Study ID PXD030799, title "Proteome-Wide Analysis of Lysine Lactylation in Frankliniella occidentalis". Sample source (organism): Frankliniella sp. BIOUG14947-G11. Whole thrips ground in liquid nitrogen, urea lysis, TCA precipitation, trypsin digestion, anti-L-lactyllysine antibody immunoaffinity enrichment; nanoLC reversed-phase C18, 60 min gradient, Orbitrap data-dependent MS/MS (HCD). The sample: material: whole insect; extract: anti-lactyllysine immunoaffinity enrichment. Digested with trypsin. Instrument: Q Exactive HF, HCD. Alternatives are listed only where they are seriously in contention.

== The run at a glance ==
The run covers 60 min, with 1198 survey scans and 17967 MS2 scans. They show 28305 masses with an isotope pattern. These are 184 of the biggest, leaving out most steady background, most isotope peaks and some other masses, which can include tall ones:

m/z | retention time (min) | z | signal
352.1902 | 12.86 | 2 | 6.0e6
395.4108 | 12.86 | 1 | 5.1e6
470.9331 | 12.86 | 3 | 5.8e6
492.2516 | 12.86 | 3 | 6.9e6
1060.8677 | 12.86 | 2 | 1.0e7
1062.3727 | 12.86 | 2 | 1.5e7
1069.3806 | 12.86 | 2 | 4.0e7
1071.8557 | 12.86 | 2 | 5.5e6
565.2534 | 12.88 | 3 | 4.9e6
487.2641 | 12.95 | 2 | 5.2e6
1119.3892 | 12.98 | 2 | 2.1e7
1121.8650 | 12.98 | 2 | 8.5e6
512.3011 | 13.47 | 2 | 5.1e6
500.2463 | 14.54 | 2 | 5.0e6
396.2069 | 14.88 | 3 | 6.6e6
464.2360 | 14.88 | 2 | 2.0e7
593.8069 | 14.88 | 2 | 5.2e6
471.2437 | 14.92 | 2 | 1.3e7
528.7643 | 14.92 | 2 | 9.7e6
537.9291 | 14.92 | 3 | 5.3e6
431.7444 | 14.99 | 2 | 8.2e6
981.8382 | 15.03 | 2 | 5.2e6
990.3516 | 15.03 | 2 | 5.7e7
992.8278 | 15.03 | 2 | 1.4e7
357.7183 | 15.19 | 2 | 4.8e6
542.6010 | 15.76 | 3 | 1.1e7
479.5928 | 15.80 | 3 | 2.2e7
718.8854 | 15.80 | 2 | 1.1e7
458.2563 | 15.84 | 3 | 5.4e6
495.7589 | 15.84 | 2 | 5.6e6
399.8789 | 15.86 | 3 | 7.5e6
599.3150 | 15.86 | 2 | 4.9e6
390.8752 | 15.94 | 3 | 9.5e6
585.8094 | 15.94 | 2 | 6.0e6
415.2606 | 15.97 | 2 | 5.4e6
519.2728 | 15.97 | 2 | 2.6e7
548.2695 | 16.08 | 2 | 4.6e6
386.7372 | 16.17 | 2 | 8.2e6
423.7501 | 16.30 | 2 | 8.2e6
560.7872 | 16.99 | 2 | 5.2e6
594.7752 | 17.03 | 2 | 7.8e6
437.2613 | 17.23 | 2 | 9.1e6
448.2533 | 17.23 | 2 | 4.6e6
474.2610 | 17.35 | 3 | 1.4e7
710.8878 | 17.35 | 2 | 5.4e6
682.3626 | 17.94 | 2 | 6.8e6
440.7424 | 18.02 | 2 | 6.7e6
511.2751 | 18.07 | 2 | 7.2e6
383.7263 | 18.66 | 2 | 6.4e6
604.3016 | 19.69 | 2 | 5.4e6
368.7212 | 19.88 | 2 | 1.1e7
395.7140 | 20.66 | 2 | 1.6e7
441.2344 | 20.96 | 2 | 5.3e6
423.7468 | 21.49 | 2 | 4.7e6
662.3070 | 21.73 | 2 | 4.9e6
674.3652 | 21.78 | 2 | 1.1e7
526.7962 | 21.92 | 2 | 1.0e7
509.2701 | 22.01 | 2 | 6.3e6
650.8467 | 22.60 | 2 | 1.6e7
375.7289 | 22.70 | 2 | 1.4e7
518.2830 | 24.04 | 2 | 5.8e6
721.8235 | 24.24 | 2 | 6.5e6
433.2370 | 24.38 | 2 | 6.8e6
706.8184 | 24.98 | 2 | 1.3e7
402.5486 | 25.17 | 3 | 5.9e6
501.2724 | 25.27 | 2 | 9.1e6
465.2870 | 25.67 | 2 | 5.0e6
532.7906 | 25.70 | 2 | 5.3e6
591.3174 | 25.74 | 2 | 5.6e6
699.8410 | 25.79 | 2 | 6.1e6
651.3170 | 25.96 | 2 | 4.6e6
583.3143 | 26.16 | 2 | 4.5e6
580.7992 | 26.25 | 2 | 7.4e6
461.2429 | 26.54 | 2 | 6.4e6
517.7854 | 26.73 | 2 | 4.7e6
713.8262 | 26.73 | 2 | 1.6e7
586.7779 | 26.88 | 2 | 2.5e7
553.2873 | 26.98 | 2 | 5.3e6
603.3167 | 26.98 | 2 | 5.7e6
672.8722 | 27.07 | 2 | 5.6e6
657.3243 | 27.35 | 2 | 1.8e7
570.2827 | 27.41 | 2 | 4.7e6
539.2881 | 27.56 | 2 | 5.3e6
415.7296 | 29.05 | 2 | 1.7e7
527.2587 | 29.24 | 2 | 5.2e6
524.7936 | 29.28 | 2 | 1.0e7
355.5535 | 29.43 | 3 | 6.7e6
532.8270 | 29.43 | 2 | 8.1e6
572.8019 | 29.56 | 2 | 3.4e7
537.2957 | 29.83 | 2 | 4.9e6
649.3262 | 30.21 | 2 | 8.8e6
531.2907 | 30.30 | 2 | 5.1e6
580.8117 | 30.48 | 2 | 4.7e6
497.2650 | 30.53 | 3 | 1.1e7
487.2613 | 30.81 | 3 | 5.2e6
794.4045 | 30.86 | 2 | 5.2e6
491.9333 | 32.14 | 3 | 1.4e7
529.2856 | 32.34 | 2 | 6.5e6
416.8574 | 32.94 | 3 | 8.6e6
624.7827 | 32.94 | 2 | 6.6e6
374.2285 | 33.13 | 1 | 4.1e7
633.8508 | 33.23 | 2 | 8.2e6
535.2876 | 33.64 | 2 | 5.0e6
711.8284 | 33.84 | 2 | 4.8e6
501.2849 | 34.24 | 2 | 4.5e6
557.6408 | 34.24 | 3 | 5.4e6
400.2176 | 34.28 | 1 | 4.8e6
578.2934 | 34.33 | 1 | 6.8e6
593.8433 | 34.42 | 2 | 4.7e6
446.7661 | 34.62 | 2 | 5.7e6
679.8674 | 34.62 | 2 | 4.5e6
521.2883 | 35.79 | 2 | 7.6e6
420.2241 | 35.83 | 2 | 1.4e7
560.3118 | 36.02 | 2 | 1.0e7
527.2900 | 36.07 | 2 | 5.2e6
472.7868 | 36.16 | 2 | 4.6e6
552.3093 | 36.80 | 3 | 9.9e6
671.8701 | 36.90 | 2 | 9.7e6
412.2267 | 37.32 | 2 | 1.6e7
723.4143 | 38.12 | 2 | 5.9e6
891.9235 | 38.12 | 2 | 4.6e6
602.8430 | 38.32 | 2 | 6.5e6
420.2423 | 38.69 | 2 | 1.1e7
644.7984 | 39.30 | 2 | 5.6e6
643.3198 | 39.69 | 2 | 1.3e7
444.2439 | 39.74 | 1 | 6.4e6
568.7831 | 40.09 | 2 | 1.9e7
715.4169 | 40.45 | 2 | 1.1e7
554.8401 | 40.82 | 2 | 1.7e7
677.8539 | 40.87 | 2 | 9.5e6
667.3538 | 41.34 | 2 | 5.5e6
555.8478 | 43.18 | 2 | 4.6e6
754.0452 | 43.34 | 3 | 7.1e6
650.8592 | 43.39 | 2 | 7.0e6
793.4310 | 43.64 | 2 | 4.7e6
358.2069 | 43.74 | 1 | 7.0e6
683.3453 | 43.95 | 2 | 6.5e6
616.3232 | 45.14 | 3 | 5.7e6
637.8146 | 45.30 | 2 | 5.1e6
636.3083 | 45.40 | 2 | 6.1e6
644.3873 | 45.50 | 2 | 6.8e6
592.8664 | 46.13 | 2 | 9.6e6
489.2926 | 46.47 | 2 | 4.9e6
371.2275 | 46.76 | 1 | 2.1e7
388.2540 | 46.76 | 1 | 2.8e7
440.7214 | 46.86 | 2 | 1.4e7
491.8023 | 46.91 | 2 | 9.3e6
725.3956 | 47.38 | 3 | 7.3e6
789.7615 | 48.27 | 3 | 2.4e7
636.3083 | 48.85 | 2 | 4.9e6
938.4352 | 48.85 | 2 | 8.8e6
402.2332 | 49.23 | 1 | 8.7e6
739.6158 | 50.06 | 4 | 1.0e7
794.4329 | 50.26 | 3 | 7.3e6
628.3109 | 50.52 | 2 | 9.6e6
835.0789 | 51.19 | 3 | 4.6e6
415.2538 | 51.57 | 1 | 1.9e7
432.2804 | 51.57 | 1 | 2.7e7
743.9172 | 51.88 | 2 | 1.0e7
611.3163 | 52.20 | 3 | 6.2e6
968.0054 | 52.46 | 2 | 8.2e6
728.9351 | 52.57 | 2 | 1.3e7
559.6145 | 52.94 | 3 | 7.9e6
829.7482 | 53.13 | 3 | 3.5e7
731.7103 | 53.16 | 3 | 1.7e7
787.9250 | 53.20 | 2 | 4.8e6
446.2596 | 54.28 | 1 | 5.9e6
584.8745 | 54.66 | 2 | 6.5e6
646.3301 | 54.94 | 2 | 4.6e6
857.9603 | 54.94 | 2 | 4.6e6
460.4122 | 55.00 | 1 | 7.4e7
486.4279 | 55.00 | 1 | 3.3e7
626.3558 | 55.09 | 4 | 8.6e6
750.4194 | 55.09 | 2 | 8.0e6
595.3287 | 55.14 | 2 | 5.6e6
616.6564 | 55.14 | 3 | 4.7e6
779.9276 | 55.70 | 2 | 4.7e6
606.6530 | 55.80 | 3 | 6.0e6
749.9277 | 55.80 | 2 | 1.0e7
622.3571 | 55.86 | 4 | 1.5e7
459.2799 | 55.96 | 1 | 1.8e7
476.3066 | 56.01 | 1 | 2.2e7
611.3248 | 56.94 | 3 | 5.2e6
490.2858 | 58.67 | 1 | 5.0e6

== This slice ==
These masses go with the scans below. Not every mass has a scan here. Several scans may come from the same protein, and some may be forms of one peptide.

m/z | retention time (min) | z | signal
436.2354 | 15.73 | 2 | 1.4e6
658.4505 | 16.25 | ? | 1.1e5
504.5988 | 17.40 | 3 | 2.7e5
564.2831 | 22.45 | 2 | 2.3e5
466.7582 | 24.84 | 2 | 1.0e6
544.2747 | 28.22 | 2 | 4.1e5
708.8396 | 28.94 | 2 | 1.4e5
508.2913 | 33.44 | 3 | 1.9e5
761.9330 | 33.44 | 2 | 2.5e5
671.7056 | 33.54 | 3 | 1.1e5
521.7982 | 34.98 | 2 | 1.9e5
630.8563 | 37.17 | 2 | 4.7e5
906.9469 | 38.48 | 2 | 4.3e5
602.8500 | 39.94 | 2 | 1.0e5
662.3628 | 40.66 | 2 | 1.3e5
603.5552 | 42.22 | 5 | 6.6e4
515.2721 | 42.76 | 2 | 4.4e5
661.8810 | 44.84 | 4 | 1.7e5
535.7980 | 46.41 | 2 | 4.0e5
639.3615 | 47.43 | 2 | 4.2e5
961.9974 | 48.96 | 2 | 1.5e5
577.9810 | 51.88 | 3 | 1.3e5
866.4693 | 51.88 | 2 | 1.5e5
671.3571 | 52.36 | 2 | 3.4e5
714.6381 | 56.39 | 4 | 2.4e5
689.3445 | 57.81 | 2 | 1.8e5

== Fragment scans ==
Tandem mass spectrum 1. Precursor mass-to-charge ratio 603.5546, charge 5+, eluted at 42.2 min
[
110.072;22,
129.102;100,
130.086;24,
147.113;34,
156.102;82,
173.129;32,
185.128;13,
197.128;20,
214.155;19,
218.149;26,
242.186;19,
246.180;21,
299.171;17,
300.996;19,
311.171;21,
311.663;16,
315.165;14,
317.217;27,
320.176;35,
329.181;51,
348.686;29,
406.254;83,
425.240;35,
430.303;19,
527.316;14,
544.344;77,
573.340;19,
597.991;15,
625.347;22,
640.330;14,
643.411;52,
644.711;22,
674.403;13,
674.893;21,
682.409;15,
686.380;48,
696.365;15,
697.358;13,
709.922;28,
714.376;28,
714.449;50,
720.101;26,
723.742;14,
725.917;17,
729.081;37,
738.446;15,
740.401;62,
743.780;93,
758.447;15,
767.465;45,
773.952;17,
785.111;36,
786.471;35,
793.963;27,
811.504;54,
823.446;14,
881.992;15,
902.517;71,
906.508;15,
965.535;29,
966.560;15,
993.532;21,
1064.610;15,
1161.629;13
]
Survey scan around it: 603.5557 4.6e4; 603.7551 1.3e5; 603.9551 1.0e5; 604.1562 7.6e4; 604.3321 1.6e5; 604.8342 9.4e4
Top hit: QIK(lac)NTGAALLKPQKPLKDDAPAVNLAVK
How sure: 0.85
Other possibilities: none of these, 0.15
Source protein: transketolase (LOC113216888, A0A6J1TID0, Frankliniella occidentalis)
Fragment annotation: 129.102 y1-H2O, 130.086 y1-NH3, 147.113 y1, 185.128 int. AL, 214.155 a2, 242.186 int. LK, 246.180 y2, 299.171 int. NLA, 315.165 int. K(lac)N, 317.217 y3, 320.176 b5-H2O^2, 329.181 b5^2, 348.686 b6-H2O^2, 406.254 y8^2, 425.240 b3-NH3, 430.303 y4, 527.316 y5-NH3, 544.344 y5, 640.330 b5-NH3, 643.411 y6, 644.711 y18^3, 682.409 y19^3, 686.380 a6, 696.365 b6-H2O, 714.376 b6, 714.449 y7, 720.101 y20^3, 725.917 y14^2, 743.780 y21^3, 767.465 y22^3, 773.952 b14-NH3^2, 786.471 y23^3, 811.504 y8, 902.517 y17^2, 966.560 y18^2, 1064.610 b10-H2O

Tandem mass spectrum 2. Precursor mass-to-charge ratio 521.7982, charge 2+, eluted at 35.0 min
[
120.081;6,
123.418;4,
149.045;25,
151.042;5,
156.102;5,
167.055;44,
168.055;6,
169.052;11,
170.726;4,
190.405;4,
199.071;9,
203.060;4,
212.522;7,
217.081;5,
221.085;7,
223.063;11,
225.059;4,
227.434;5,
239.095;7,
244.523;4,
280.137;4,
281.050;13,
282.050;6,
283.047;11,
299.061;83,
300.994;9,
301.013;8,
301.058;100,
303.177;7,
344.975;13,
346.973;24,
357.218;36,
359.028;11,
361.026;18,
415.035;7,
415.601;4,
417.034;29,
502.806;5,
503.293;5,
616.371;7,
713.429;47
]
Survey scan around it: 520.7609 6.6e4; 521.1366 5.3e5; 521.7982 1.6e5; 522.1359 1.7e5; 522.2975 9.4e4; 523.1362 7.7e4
Top hit: ESLPLK(lac)GAR
How sure: 0.90
Source protein: Adenosylhomocysteinase (LOC113206074, A0A6J1SEM6, Frankliniella occidentalis)
Fragment annotation: 199.071 b2-H2O, 217.081 b2, 303.177 y3, 357.218 y6^2, 503.293 y4, 616.371 y5, 713.429 y6

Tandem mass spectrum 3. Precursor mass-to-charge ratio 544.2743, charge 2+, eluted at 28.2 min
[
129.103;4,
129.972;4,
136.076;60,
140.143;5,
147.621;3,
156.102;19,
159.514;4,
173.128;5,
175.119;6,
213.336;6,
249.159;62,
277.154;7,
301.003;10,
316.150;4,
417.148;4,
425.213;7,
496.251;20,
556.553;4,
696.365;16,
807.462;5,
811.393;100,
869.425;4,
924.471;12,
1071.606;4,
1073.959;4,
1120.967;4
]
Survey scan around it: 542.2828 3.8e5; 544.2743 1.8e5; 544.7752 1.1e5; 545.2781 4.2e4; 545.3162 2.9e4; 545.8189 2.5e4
Top hit: YIDK(lac)ASYR
How sure: 0.90
Source protein: transketolase (LOC113216888, A0A6J1TID0, Frankliniella occidentalis)
Fragment annotation: 136.076 imm Y, 175.119 y1, 249.159 a2, 277.154 b2, 316.150 int. DK(lac), 425.213 y3, 496.251 y4, 696.365 y5, 811.393 y6, 924.471 y7

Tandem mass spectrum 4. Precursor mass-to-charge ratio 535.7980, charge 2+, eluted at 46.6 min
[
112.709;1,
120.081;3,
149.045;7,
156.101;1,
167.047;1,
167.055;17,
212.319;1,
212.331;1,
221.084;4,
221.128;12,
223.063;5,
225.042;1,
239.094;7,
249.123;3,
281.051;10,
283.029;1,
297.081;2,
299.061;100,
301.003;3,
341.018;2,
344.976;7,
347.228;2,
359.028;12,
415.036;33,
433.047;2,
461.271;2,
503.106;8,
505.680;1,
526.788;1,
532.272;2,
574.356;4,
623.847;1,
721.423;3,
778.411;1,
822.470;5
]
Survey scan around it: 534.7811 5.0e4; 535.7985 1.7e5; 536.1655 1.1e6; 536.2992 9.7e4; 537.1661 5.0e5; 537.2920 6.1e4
Top hit: TFTFLNK(lac)K
How sure: 0.30
Other possibilities: TFTFLNKK(lac), 0.10; none of these, 0.60
The site of the modification is ambiguous.
Source protein: Large ribosomal subunit protein eL24 (LOC113203907, A0A6J1S1Y0, Frankliniella occidentalis), if the peptide is right
Fragment annotation (best match): 120.081 imm F, 221.128 a2, 249.123 b2, 347.228 y2, 461.271 y3, 526.788 prec-H2O^2, 574.356 y4, 721.423 y5, 822.470 y6

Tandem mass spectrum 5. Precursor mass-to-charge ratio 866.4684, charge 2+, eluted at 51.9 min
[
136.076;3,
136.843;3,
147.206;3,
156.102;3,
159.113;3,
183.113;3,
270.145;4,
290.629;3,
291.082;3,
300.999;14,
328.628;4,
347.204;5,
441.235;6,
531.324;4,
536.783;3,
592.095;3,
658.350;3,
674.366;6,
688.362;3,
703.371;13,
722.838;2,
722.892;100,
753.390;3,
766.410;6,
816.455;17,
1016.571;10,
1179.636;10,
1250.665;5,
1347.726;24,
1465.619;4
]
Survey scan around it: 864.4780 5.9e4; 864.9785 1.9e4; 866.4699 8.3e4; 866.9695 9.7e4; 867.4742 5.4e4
Top hit: LSSPPAYK(lac)LGDAIATR
How sure: 0.90
Source protein: transketolase (LOC113216888, A0A6J1TID0, Frankliniella occidentalis)
Fragment annotation: 136.076 imm Y, 183.113 b2-H2O, 270.145 b3-H2O, 347.204 y3, 531.324 y5, 674.366 y12^2, 703.371 y7, 722.892 y13^2, 766.410 y14^2, 816.455 y8, 1016.571 y9, 1179.636 y10, 1250.665 y11, 1347.726 y12

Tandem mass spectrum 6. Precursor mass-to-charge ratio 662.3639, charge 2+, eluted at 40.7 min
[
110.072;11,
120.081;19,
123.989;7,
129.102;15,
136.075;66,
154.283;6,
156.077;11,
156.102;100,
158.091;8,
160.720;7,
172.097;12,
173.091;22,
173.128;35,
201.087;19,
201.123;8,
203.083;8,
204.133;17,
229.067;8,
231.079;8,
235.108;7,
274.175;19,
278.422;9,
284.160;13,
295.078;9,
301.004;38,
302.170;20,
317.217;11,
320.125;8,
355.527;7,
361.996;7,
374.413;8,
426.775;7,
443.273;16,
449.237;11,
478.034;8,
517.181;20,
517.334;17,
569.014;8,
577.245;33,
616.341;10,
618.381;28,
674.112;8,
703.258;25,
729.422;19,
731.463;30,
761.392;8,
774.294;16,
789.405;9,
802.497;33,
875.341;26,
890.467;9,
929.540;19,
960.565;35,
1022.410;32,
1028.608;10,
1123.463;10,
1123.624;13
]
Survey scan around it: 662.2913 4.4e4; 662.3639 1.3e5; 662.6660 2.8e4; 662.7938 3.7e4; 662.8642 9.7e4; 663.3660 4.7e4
Top hit: EAYGTAITK(lac)IGK
How sure: 0.90
Source protein: transketolase (LOC113216888, A0A6J1TID0, Frankliniella occidentalis)
Fragment annotation: 129.102 y1-H2O, 136.075 imm Y, 173.091 a2, 201.087 b2, 204.133 y2, 317.217 y3, 443.273 y8-H2O^2, 517.334 y4, 618.381 y5, 731.463 y6, 802.497 y7, 960.565 y9, 1123.624 y10

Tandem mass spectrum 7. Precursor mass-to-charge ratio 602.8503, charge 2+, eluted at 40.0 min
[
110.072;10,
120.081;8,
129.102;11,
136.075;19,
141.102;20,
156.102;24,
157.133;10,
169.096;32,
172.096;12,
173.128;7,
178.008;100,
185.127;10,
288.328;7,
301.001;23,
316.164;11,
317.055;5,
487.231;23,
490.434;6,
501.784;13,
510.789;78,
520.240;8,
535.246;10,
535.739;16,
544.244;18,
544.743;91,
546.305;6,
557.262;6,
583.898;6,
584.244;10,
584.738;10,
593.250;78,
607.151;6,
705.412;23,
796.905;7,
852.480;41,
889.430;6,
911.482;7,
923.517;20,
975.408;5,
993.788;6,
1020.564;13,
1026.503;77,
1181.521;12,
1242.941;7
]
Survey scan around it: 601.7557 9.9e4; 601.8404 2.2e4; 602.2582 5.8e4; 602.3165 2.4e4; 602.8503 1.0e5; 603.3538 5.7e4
Top hit: LAPAFTSGK(lac)IK
How sure: 0.70
Other possibilities: LAPAFTSGKIK(lac), 0.15; none of these, 0.15
The site of the modification is ambiguous.
Source protein: Cytochrome P450 6k1 (LOC113215010, A0A6J1T9V0, Frankliniella occidentalis)
Fragment annotation (best match): 120.081 imm F, 129.102 y1-H2O, 157.133 a2, 185.127 b2, 316.164 int. PAF, 501.784 y9-H2O^2, 510.789 y9^2, 546.305 y10^2, 705.412 y6, 852.480 y7, 923.517 y8, 1020.564 y9

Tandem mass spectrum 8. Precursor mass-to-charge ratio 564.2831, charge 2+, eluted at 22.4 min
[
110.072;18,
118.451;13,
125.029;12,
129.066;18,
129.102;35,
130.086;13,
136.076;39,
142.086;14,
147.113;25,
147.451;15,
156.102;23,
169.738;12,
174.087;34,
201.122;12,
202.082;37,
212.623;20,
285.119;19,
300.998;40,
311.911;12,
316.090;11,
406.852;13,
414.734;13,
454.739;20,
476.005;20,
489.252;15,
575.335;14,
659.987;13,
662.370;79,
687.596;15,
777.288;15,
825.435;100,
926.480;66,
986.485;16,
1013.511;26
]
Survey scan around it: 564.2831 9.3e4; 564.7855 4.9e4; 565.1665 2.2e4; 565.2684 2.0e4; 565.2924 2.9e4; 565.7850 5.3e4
Top hit: NSTYSEK(cm)LK
How sure: 0.70
Other possibilities: none of these, 0.30
Source protein: transketolase (LOC113216888, A0A6J1TID0, Frankliniella occidentalis), if the peptide is right
Fragment annotation: 129.102 y1-H2O, 130.086 y1-NH3, 136.076 imm Y, 147.113 y1, 174.087 a2, 202.082 b2, 285.119 b3-H2O, 454.739 y7-H2O^2, 575.335 y4, 662.370 y5, 825.435 y6, 926.480 y7, 1013.511 y8

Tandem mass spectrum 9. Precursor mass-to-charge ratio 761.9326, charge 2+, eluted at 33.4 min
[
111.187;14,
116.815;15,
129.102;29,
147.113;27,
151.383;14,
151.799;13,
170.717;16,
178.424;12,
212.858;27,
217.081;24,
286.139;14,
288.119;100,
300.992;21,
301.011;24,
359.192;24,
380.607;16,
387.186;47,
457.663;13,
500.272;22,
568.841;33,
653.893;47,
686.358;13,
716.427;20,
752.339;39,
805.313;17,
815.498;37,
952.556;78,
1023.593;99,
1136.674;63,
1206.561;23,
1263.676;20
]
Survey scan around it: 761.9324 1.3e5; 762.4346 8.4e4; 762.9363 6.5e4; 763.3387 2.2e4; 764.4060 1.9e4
Top hit: TDAVIAHVQK(lac)QIK
How sure: 0.85
Other possibilities: none of these, 0.15
Source protein: transketolase (LOC113216888, A0A6J1TID0, Frankliniella occidentalis)
Fragment annotation: 129.102 y1-H2O, 147.113 y1, 217.081 b2, 286.139 int. DAV, 288.119 b3, 359.192 a4, 387.186 b4, 500.272 b5, 568.841 y9^2, 653.893 y11^2, 716.427 y5, 815.498 y6, 952.556 y7, 1023.593 y8, 1136.674 y9, 1263.676 b11

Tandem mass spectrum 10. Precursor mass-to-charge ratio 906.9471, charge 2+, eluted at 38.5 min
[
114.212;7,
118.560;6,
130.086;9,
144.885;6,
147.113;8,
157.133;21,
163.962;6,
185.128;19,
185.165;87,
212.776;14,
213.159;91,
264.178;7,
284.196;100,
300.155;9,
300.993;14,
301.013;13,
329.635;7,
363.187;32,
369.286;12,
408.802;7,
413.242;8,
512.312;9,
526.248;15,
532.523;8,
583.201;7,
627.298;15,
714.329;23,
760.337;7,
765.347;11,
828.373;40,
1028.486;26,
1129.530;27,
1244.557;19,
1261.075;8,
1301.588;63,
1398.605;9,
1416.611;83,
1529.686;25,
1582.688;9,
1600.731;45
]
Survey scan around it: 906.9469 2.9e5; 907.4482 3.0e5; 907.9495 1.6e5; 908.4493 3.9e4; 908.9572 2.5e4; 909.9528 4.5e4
Top hit: VIALDGDTK(lac)NSTYSEK
How sure: 0.90
Source protein: transketolase (LOC113216888, A0A6J1TID0, Frankliniella occidentalis)
Fragment annotation: 130.086 y1-NH3, 147.113 y1, 157.133 int. IA-CO, 185.128 int. IA, 185.165 a2, 213.159 b2, 284.196 b3, 300.155 int. ALD, 363.187 y3, 413.242 int. IALD, 512.312 b5, 526.248 y4, 627.298 y5, 714.329 y6, 765.347 y13^2, 828.373 y7, 1028.486 y8, 1129.530 y9, 1244.557 y10, 1301.588 y11, 1398.605 y12-H2O, 1416.611 y12, 1529.686 y13, 1600.731 y14

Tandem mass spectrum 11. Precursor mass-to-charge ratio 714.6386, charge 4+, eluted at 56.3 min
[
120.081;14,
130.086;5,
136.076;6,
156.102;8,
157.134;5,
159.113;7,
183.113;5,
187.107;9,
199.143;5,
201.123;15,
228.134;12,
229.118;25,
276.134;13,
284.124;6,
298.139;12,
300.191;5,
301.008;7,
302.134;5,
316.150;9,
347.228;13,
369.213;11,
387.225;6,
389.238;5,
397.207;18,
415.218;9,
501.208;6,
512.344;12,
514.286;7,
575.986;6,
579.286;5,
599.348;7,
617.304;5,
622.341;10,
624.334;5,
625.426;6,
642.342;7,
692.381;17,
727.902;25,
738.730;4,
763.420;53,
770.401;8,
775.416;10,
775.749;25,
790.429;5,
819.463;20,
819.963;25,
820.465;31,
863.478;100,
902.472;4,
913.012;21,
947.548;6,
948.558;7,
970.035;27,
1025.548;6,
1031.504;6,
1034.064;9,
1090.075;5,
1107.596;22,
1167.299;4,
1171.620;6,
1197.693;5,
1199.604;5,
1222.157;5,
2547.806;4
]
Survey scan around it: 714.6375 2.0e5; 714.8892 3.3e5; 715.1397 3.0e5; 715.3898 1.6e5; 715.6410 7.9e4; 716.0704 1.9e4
Top hit: LDSVVQFQNVSLAAGEHLKPEFVK(lac)K
How sure: 0.85
Other possibilities: none of these, 0.15
Source protein: Glutathione S-transferase 1 isoform X3 (LOC113214303, A0A9C6XW92, Frankliniella occidentalis)
Fragment annotation: 120.081 imm F, 130.086 y1-NH3, 159.113 int. SV-CO, 187.107 int. SV, 199.143 int. VV, 201.123 a2, 228.134 int. VQ, 229.118 b2, 276.134 int. QF, 284.124 int. DSV-H2O, 298.139 b3-H2O, 300.191 int. VK(lac), 302.134 int. DSV, 316.150 b3, 347.228 y2, 387.225 a4, 397.207 b4-H2O, 415.218 b4, 514.286 b5, 575.986 y15^3, 599.348 y9^2, 624.334 b6-H2O, 642.342 b6, 692.381 y11^2, 727.902 y12^2, 738.730 y19^3, 763.420 y13^2, 819.463 y6, 819.963 y14^2, 820.465 y14^2 13C, 863.478 y15^2, 913.012 y16^2, 947.548 y7, 948.558 y7 13C, 970.035 y17^2, 1025.548 y18-NH3^2, 1031.504 b9, 1034.064 y18^2, 1107.596 y19^2, 1171.620 y20^2, 1197.693 y9, 1199.604 b11-H2O

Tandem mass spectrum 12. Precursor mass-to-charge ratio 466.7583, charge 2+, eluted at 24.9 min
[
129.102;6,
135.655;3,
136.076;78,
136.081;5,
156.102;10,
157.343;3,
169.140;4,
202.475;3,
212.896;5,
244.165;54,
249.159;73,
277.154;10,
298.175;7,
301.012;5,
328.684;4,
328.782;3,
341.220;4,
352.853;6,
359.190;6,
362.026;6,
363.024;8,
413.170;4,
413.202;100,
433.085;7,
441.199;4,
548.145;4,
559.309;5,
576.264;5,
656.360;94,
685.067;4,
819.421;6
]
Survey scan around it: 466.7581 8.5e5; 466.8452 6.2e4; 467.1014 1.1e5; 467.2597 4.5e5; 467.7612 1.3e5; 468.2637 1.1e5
Top hit: LYPK(lac)DPK
How sure: 0.90
Source protein: Glutathione S-transferase 1 isoform X3 (LOC113214303, A0A9C6XW92, Frankliniella occidentalis)
Fragment annotation: 129.102 y1-H2O, 136.076 imm Y, 244.165 y2, 249.159 a2, 277.154 b2, 298.175 int. PK(lac), 328.684 y5^2, 359.190 y3, 413.202 int. PK(lac)D, 559.309 y4, 576.264 int. YPK(lac)D, 656.360 y5, 819.421 y6

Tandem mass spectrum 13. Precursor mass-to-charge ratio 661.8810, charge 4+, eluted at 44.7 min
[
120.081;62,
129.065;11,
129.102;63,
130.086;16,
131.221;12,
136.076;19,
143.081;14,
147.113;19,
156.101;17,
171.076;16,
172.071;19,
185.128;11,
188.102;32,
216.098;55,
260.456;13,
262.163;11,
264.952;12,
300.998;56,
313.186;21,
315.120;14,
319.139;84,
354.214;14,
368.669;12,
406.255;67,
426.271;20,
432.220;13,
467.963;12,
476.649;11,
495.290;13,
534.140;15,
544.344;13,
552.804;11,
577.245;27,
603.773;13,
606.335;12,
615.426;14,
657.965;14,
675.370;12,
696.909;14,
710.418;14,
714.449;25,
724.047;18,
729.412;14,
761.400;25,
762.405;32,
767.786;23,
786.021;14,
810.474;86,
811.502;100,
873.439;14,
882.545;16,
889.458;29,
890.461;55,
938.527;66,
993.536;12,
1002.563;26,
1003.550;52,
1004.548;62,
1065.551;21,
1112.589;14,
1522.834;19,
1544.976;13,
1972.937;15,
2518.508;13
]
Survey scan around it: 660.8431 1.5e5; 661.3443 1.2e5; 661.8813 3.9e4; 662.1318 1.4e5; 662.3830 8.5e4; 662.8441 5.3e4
Top hit: NTGAALLKPQKPLK(lac)DDAPAVNLAVK
How sure: 0.30
Other possibilities: NTGAALLKPQK(lac)PLKDDAPAVNLAVK, 0.05; none of these, 0.65
The site of the modification is ambiguous.
Source protein: transketolase (LOC113216888, A0A6J1TID0, Frankliniella occidentalis), if the peptide is right
Fragment annotation (best match): 129.102 y1-H2O, 130.086 y1-NH3, 147.113 y1, 188.102 a2, 216.098 b2, 313.186 int. GAAL, 354.214 int. KPQ, 406.255 y8^2, 495.290 int. PAVNL, 544.344 y5, 714.449 y7, 767.786 y21^3, 810.474 y23^3, 811.502 y8, 882.545 y9, 938.527 y17^2, 1112.589 y11, 1522.834 y14

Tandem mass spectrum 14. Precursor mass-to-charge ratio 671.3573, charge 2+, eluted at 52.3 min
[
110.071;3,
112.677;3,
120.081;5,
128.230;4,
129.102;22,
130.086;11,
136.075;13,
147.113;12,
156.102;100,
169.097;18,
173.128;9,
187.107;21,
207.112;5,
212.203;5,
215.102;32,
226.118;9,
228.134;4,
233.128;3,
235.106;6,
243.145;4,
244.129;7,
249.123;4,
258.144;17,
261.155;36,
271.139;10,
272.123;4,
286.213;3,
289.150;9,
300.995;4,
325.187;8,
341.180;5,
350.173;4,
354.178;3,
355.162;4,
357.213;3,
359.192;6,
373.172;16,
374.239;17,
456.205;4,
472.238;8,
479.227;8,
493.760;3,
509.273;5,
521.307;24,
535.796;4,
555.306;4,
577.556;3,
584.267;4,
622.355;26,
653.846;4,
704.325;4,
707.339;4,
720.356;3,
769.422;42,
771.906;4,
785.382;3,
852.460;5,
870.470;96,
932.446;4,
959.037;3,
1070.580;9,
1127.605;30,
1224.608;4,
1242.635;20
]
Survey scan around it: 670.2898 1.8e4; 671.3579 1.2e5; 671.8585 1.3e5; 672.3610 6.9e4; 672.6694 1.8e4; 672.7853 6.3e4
Top hit: VDGK(lac)TFTFLNK
How sure: 0.90
Source protein: Large ribosomal subunit protein eL24 (LOC113203907, A0A6J1S1Y0, Frankliniella occidentalis)
Fragment annotation: 120.081 imm F, 129.102 y1-H2O, 130.086 y1-NH3, 147.113 y1, 187.107 a2, 215.102 b2, 228.134 int. LN, 243.145 y2-H2O, 244.129 a3, 249.123 int. TF, 258.144 int. GK(lac), 261.155 y2, 272.123 b3, 341.180 int. GK(lac)T-H2O, 350.173 int. TFT, 357.213 y3-NH3, 359.192 int. GK(lac)T, 373.172 int. DGK(lac), 374.239 y3, 472.238 b4, 509.273 int. FTFL, 521.307 y4, 535.796 y8^2, 555.306 y9-H2O^2, 622.355 y5, 720.356 b6, 769.422 y6, 852.460 y7-H2O, 870.470 y7, 1070.580 y8, 1127.605 y9, 1242.635 y10

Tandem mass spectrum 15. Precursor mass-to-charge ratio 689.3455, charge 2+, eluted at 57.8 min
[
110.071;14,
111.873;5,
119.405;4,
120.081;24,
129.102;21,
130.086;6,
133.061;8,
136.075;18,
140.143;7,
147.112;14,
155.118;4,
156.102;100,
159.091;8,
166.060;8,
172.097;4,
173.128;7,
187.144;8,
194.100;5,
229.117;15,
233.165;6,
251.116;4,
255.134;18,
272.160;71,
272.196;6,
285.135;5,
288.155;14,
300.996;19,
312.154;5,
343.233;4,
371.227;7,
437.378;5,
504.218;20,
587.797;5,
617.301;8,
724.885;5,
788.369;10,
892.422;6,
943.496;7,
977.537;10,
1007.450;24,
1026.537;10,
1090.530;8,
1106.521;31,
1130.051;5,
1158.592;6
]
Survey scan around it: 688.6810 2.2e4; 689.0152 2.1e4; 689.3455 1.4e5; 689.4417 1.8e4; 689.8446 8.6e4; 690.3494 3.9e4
Top hit: AK(lac)VDQFLHFSN
How sure: 0.90
Source protein: Glutathione S-transferase 1 isoform X3 (LOC113214303, A0A9C6XW92, Frankliniella occidentalis)
Fragment annotation: 110.071 imm H, 120.081 imm F, 133.061 y1, 255.134 b2-NH3, 272.160 b2, 285.135 int. HF, 343.233 a3, 371.227 b3, 504.218 y4, 617.301 y5, 892.422 y7, 1007.450 y8, 1106.521 y9, 1158.592 b9

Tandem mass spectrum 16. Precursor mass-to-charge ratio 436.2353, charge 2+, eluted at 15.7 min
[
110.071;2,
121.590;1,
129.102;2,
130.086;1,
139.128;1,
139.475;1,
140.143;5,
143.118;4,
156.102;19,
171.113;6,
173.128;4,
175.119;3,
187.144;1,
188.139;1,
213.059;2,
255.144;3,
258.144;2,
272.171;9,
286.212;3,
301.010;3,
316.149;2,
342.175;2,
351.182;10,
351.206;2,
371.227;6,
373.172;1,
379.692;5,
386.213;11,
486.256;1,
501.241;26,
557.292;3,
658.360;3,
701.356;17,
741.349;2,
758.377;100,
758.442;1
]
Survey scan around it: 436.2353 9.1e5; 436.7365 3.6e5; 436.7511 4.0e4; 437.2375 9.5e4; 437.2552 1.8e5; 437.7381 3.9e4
Top hit: IGK(lac)DNPR
How sure: 0.90
Source protein: transketolase (LOC113216888, A0A6J1TID0, Frankliniella occidentalis)
Fragment annotation: 143.118 a2, 171.113 b2, 175.119 y1, 255.144 y2-NH3, 258.144 int. GK(lac), 272.171 y2, 316.149 int. K(lac)D, 342.175 y5-H2O^2, 351.182 y5^2, 371.227 b3, 373.172 int. GK(lac)D, 379.692 y6^2, 386.213 y3, 486.256 b4, 501.241 y4, 701.356 y5, 741.349 y6-NH3, 758.377 y6

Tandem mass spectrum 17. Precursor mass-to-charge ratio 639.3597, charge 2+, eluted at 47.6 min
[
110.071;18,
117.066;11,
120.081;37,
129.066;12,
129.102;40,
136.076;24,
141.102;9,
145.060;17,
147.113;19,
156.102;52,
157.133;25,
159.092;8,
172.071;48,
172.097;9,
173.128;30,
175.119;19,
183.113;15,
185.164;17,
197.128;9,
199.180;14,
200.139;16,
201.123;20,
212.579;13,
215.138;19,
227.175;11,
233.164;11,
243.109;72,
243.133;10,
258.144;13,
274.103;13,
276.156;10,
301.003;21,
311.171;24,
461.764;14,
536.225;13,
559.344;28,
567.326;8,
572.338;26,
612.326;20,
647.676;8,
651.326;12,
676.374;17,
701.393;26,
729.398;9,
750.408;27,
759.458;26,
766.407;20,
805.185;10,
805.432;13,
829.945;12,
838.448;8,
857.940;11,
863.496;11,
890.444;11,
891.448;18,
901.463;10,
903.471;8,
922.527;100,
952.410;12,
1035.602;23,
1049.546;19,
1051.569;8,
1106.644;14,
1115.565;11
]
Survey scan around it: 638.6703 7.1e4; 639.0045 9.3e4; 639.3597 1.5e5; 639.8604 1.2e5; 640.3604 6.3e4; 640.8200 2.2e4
Top hit: GNAIYK(lac)GLLEK
How sure: 0.90
Source protein: Glutathione S-transferase 1 isoform X3 (LOC113214303, A0A9C6XW92, Frankliniella occidentalis)
Fragment annotation: 129.102 y1-H2O, 136.076 imm Y, 147.113 y1, 172.071 b2, 243.109 b3, 258.144 y2-H2O, 276.156 y2, 461.764 y7^2, 559.344 y5, 759.458 y6, 922.527 y7, 1035.602 y8, 1106.644 y9

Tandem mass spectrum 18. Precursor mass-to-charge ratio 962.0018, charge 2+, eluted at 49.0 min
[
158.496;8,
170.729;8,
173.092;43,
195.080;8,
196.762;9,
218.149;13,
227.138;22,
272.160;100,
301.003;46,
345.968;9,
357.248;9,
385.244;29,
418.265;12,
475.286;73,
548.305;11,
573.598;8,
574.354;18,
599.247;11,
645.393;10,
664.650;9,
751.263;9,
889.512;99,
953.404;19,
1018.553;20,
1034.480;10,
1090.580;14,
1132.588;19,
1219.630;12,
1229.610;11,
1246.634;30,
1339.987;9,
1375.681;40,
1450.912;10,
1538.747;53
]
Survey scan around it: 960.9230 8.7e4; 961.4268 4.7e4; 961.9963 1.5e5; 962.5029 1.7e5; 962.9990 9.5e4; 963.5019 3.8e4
Top hit: TAVIYENNEPFAVGK(lac)AK
How sure: 0.90
Source protein: transketolase (LOC113216888, A0A6J1TID0, Frankliniella occidentalis)
Fragment annotation: 173.092 b2, 218.149 y2, 272.160 b3, 357.248 a4, 385.244 b4, 418.265 y3, 475.286 y4, 548.305 b5, 574.354 y5, 645.393 y6, 889.512 y8, 1018.553 y9, 1034.480 b9, 1132.588 y10, 1229.610 y11-NH3, 1246.634 y11, 1375.681 y12, 1538.747 y13

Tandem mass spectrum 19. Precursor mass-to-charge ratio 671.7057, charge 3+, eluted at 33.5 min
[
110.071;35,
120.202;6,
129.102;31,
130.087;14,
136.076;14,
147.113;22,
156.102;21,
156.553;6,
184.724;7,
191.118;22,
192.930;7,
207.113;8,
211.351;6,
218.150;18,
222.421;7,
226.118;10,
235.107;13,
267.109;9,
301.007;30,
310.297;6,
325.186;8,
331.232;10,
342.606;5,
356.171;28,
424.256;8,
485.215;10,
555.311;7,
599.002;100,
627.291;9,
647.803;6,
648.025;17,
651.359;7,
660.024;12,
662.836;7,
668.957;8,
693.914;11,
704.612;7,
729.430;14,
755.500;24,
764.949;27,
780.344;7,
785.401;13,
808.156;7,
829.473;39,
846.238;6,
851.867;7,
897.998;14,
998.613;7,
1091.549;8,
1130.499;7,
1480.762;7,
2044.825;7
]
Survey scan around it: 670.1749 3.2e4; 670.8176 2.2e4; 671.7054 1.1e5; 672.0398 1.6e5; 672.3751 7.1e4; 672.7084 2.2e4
Top hit: AFHEAASTK(lac)DKPTILLAK
How sure: 0.85
Other possibilities: none of these, 0.15
Source protein: transketolase (LOC113216888, A0A6J1TID0, Frankliniella occidentalis)
Fragment annotation: 110.071 imm H, 129.102 y1-H2O, 130.087 y1-NH3, 147.113 y1, 191.118 a2, 218.150 y2, 267.109 int. HE, 331.232 y3, 356.171 b3, 485.215 b4, 599.002 y16^3, 627.291 b6, 648.025 y17^3, 693.914 y12^2, 729.430 y13^2, 755.500 y7, 764.949 y14^2, 785.401 b14^2, 829.473 y15^2, 897.998 y16^2, 998.613 y9, 1130.499 b10

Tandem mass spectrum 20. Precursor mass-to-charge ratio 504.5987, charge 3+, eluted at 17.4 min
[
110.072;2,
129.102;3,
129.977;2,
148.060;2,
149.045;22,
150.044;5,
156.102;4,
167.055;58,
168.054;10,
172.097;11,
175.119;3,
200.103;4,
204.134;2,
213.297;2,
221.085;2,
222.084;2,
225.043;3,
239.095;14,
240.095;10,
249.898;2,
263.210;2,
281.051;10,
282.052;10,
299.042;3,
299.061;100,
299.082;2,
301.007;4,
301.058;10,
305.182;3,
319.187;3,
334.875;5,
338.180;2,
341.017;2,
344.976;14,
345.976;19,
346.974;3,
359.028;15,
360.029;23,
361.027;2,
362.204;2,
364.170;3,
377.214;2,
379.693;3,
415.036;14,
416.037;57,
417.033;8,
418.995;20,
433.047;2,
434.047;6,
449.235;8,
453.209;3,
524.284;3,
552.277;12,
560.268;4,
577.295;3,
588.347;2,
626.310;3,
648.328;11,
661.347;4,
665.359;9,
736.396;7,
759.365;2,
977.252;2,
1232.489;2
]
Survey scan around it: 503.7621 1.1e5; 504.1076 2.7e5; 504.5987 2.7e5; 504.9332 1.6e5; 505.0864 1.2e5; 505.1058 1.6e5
Top hit: K(lac)HDVIAQAQSGTGK
How sure: 0.40
Other possibilities: none of these, 0.60
Source protein: Eukaryotic initiation factor 4A (LOC113204731, A0A6J1S974, Frankliniella occidentalis), if the peptide is right
Fragment annotation: 110.072 imm H, 129.102 y1-H2O, 204.134 y2, 305.182 y3, 338.180 b2, 362.204 y4, 379.693 y8-H2O^2, 449.235 y5, 453.209 b3, 524.284 a4, 552.277 b4, 560.268 y6-NH3, 577.295 y6, 648.328 y7, 665.359 b5, 736.396 b6, 759.365 y8-NH3

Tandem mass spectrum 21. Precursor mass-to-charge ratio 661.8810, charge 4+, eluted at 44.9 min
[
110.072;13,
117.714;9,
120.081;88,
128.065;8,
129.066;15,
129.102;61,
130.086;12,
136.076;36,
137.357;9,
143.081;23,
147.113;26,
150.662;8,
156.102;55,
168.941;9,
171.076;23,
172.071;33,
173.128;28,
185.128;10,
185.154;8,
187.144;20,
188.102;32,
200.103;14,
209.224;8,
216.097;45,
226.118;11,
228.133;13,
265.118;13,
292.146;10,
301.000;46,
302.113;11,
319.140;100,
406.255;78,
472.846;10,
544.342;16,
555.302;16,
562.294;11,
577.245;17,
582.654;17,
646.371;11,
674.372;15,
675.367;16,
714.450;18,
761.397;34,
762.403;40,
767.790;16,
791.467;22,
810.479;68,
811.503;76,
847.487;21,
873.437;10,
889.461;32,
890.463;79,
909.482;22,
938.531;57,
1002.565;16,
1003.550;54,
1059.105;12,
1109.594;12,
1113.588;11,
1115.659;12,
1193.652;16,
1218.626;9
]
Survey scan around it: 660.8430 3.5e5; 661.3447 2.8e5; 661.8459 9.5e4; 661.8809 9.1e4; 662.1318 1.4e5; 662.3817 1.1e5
Top hit: NTGAALLKPQK(lac)PLKDDAPAVNLAVK
How sure: 0.40
Other possibilities: NTGAALLKPQKPLK(lac)DDAPAVNLAVK, 0.35; NTGAALLK(lac)PQKPLKDDAPAVNLAVK, 0.05; none of these, 0.20
The site of the modification is ambiguous.
Source protein: transketolase (LOC113216888, A0A6J1TID0, Frankliniella occidentalis), if the peptide is right
Fragment annotation (best match): 129.102 y1-H2O, 130.086 y1-NH3, 147.113 y1, 188.102 a2, 200.103 int. GAA, 216.097 b2, 406.255 y8^2, 544.342 y5, 646.371 b12^2, 714.450 y7, 767.790 y21^3, 791.467 y22^3, 810.479 y23^3, 811.503 y8, 938.531 y17^2, 1115.659 y20^2

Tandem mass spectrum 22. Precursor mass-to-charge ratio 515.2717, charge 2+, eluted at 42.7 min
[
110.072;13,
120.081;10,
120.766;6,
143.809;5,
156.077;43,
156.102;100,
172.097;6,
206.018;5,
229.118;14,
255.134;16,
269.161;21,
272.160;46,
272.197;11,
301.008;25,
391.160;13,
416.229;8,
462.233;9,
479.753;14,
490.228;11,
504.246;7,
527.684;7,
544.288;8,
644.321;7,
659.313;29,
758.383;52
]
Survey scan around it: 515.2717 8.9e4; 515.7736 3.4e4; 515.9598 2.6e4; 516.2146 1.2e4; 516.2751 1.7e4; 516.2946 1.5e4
Compared with scan 15, the neutral mass is about 348.15 Da lighter. The peaks in common include scan 15's b2. Moved by the same mass: that scan's y5 to 269.161 (y2 here), y8 to 659.313 (y5 here), y9 to 758.383 (y6 here).
Top hit: AK(lac)VDQFLH
How sure: 0.90
Source protein: Glutathione S-transferase 1 isoform X3 (LOC113214303, A0A9C6XW92, Frankliniella occidentalis)
Fragment annotation: 110.072 imm H, 120.081 imm F, 156.077 y1, 255.134 b2-NH3, 269.161 y2, 272.160 b2, 391.160 int. DQF, 416.229 y3, 479.753 y7^2, 490.228 int. VDQF, 504.246 int. DQFL, 544.288 y4, 659.313 y5, 758.383 y6

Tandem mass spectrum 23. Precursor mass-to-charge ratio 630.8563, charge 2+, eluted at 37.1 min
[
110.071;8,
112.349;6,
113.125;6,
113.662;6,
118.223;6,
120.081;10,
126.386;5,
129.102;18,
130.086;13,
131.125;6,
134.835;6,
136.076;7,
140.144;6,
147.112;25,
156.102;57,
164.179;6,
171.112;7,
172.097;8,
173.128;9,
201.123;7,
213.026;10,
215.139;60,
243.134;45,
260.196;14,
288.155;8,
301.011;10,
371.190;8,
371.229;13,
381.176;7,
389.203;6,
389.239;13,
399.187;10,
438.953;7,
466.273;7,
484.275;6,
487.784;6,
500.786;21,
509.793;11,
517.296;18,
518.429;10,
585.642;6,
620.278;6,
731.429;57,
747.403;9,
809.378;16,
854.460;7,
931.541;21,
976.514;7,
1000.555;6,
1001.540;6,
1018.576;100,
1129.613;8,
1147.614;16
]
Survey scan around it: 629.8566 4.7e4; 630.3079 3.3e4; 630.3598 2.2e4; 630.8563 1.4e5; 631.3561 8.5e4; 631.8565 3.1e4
Top hit: LESK(lac)TLQELK
How sure: 0.90
Source protein: transketolase (LOC113216888, A0A6J1TID0, Frankliniella occidentalis)
Fragment annotation: 129.102 y1-H2O, 130.086 y1-NH3, 147.112 y1, 215.139 a2, 243.134 b2, 260.196 y2, 288.155 int. SK(lac), 371.190 int. LQE, 371.229 y3-H2O, 389.203 int. SK(lac)T, 389.239 y3, 466.273 y7^2, 484.275 int. LQEL, 500.786 y8-H2O^2, 509.793 y8^2, 517.296 y4, 731.429 y6, 854.460 b7-H2O, 931.541 y7, 1000.555 y8-H2O, 1001.540 y8-NH3, 1018.576 y8, 1129.613 y9-H2O, 1147.614 y9

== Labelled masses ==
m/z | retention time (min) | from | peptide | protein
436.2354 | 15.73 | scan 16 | IGK(lac)DNPR | transketolase (A0A6J1TID0)
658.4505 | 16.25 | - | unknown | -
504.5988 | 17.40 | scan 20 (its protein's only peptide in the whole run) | K(lac)HDVIAQAQSGTGK (only a guess) | Eukaryotic initiation factor 4A (A0A6J1S974), if the peptide is right (rests on one peptide)
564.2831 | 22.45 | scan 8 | NSTYSEK(cm)LK (uncertain) | transketolase (A0A6J1TID0), if the peptide is right
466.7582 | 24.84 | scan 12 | LYPK(lac)DPK | Glutathione S-transferase 1 isoform X3 (A0A9C6XW92)
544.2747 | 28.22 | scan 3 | YIDK(lac)ASYR | transketolase (A0A6J1TID0)
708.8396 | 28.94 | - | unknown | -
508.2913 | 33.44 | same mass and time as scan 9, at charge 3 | TDAVIAHVQK(lac)QIK | transketolase (A0A6J1TID0)
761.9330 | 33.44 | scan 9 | TDAVIAHVQK(lac)QIK | transketolase (A0A6J1TID0)
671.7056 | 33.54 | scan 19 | AFHEAASTK(lac)DKPTILLAK | transketolase (A0A6J1TID0)
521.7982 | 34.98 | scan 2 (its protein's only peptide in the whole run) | ESLPLK(lac)GAR | Adenosylhomocysteinase (A0A6J1SEM6) (rests on one peptide)
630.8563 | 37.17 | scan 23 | LESK(lac)TLQELK | transketolase (A0A6J1TID0)
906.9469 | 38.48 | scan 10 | VIALDGDTK(lac)NSTYSEK | transketolase (A0A6J1TID0)
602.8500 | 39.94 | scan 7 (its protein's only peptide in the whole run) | LAPAFTSGK(lac)IK (site uncertain) | Cytochrome P450 6k1 (A0A6J1T9V0) (rests on one peptide)
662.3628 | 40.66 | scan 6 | EAYGTAITK(lac)IGK | transketolase (A0A6J1TID0)
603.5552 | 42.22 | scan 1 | QIK(lac)NTGAALLKPQKPLKDDAPAVNLAVK | transketolase (A0A6J1TID0)
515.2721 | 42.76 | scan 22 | AK(lac)VDQFLH | Glutathione S-transferase 1 isoform X3 (A0A9C6XW92)
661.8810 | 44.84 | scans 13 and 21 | NTGAALLKPQK(lac)PLKDDAPAVNLAVK (only a guess) | transketolase (A0A6J1TID0), if the peptide is right
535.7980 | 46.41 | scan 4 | TFTFLNK(lac)K (only a guess) | Large ribosomal subunit protein eL24 (A0A6J1S1Y0), if the peptide is right
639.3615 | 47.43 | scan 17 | GNAIYK(lac)GLLEK | Glutathione S-transferase 1 isoform X3 (A0A9C6XW92)
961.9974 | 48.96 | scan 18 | TAVIYENNEPFAVGK(lac)AK | transketolase (A0A6J1TID0)
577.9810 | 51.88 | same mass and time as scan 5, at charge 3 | LSSPPAYK(lac)LGDAIATR | transketolase (A0A6J1TID0)
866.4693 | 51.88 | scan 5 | LSSPPAYK(lac)LGDAIATR | transketolase (A0A6J1TID0)
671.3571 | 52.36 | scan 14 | VDGK(lac)TFTFLNK | Large ribosomal subunit protein eL24 (A0A6J1S1Y0)
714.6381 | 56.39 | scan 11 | LDSVVQFQNVSLAAGEHLKPEFVK(lac)K | Glutathione S-transferase 1 isoform X3 (A0A9C6XW92)
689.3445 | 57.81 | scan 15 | AK(lac)VDQFLHFSN | Glutathione S-transferase 1 isoform X3 (A0A9C6XW92)

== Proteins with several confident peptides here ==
- Scans 1, 3, 5, 6, 9, 10, 16, 18, 19 and 23: 10 peptides of transketolase (LOC113216888, A0A6J1TID0, Frankliniella occidentalis). These scans cover residues 7-16, 141-148, 227-244, 269-354 and 481-497 of its 626 residues. Scans 8, 13 and 21 may belong here too.
- Scans 11, 12, 15, 17 and 22: 5 peptides of Glutathione S-transferase 1 isoform X3 (LOC113214303, A0A9C6XW92, Frankliniella occidentalis). These scans cover residues 26-50, 86-92, 95-105 and 205-215 of its 219 residues.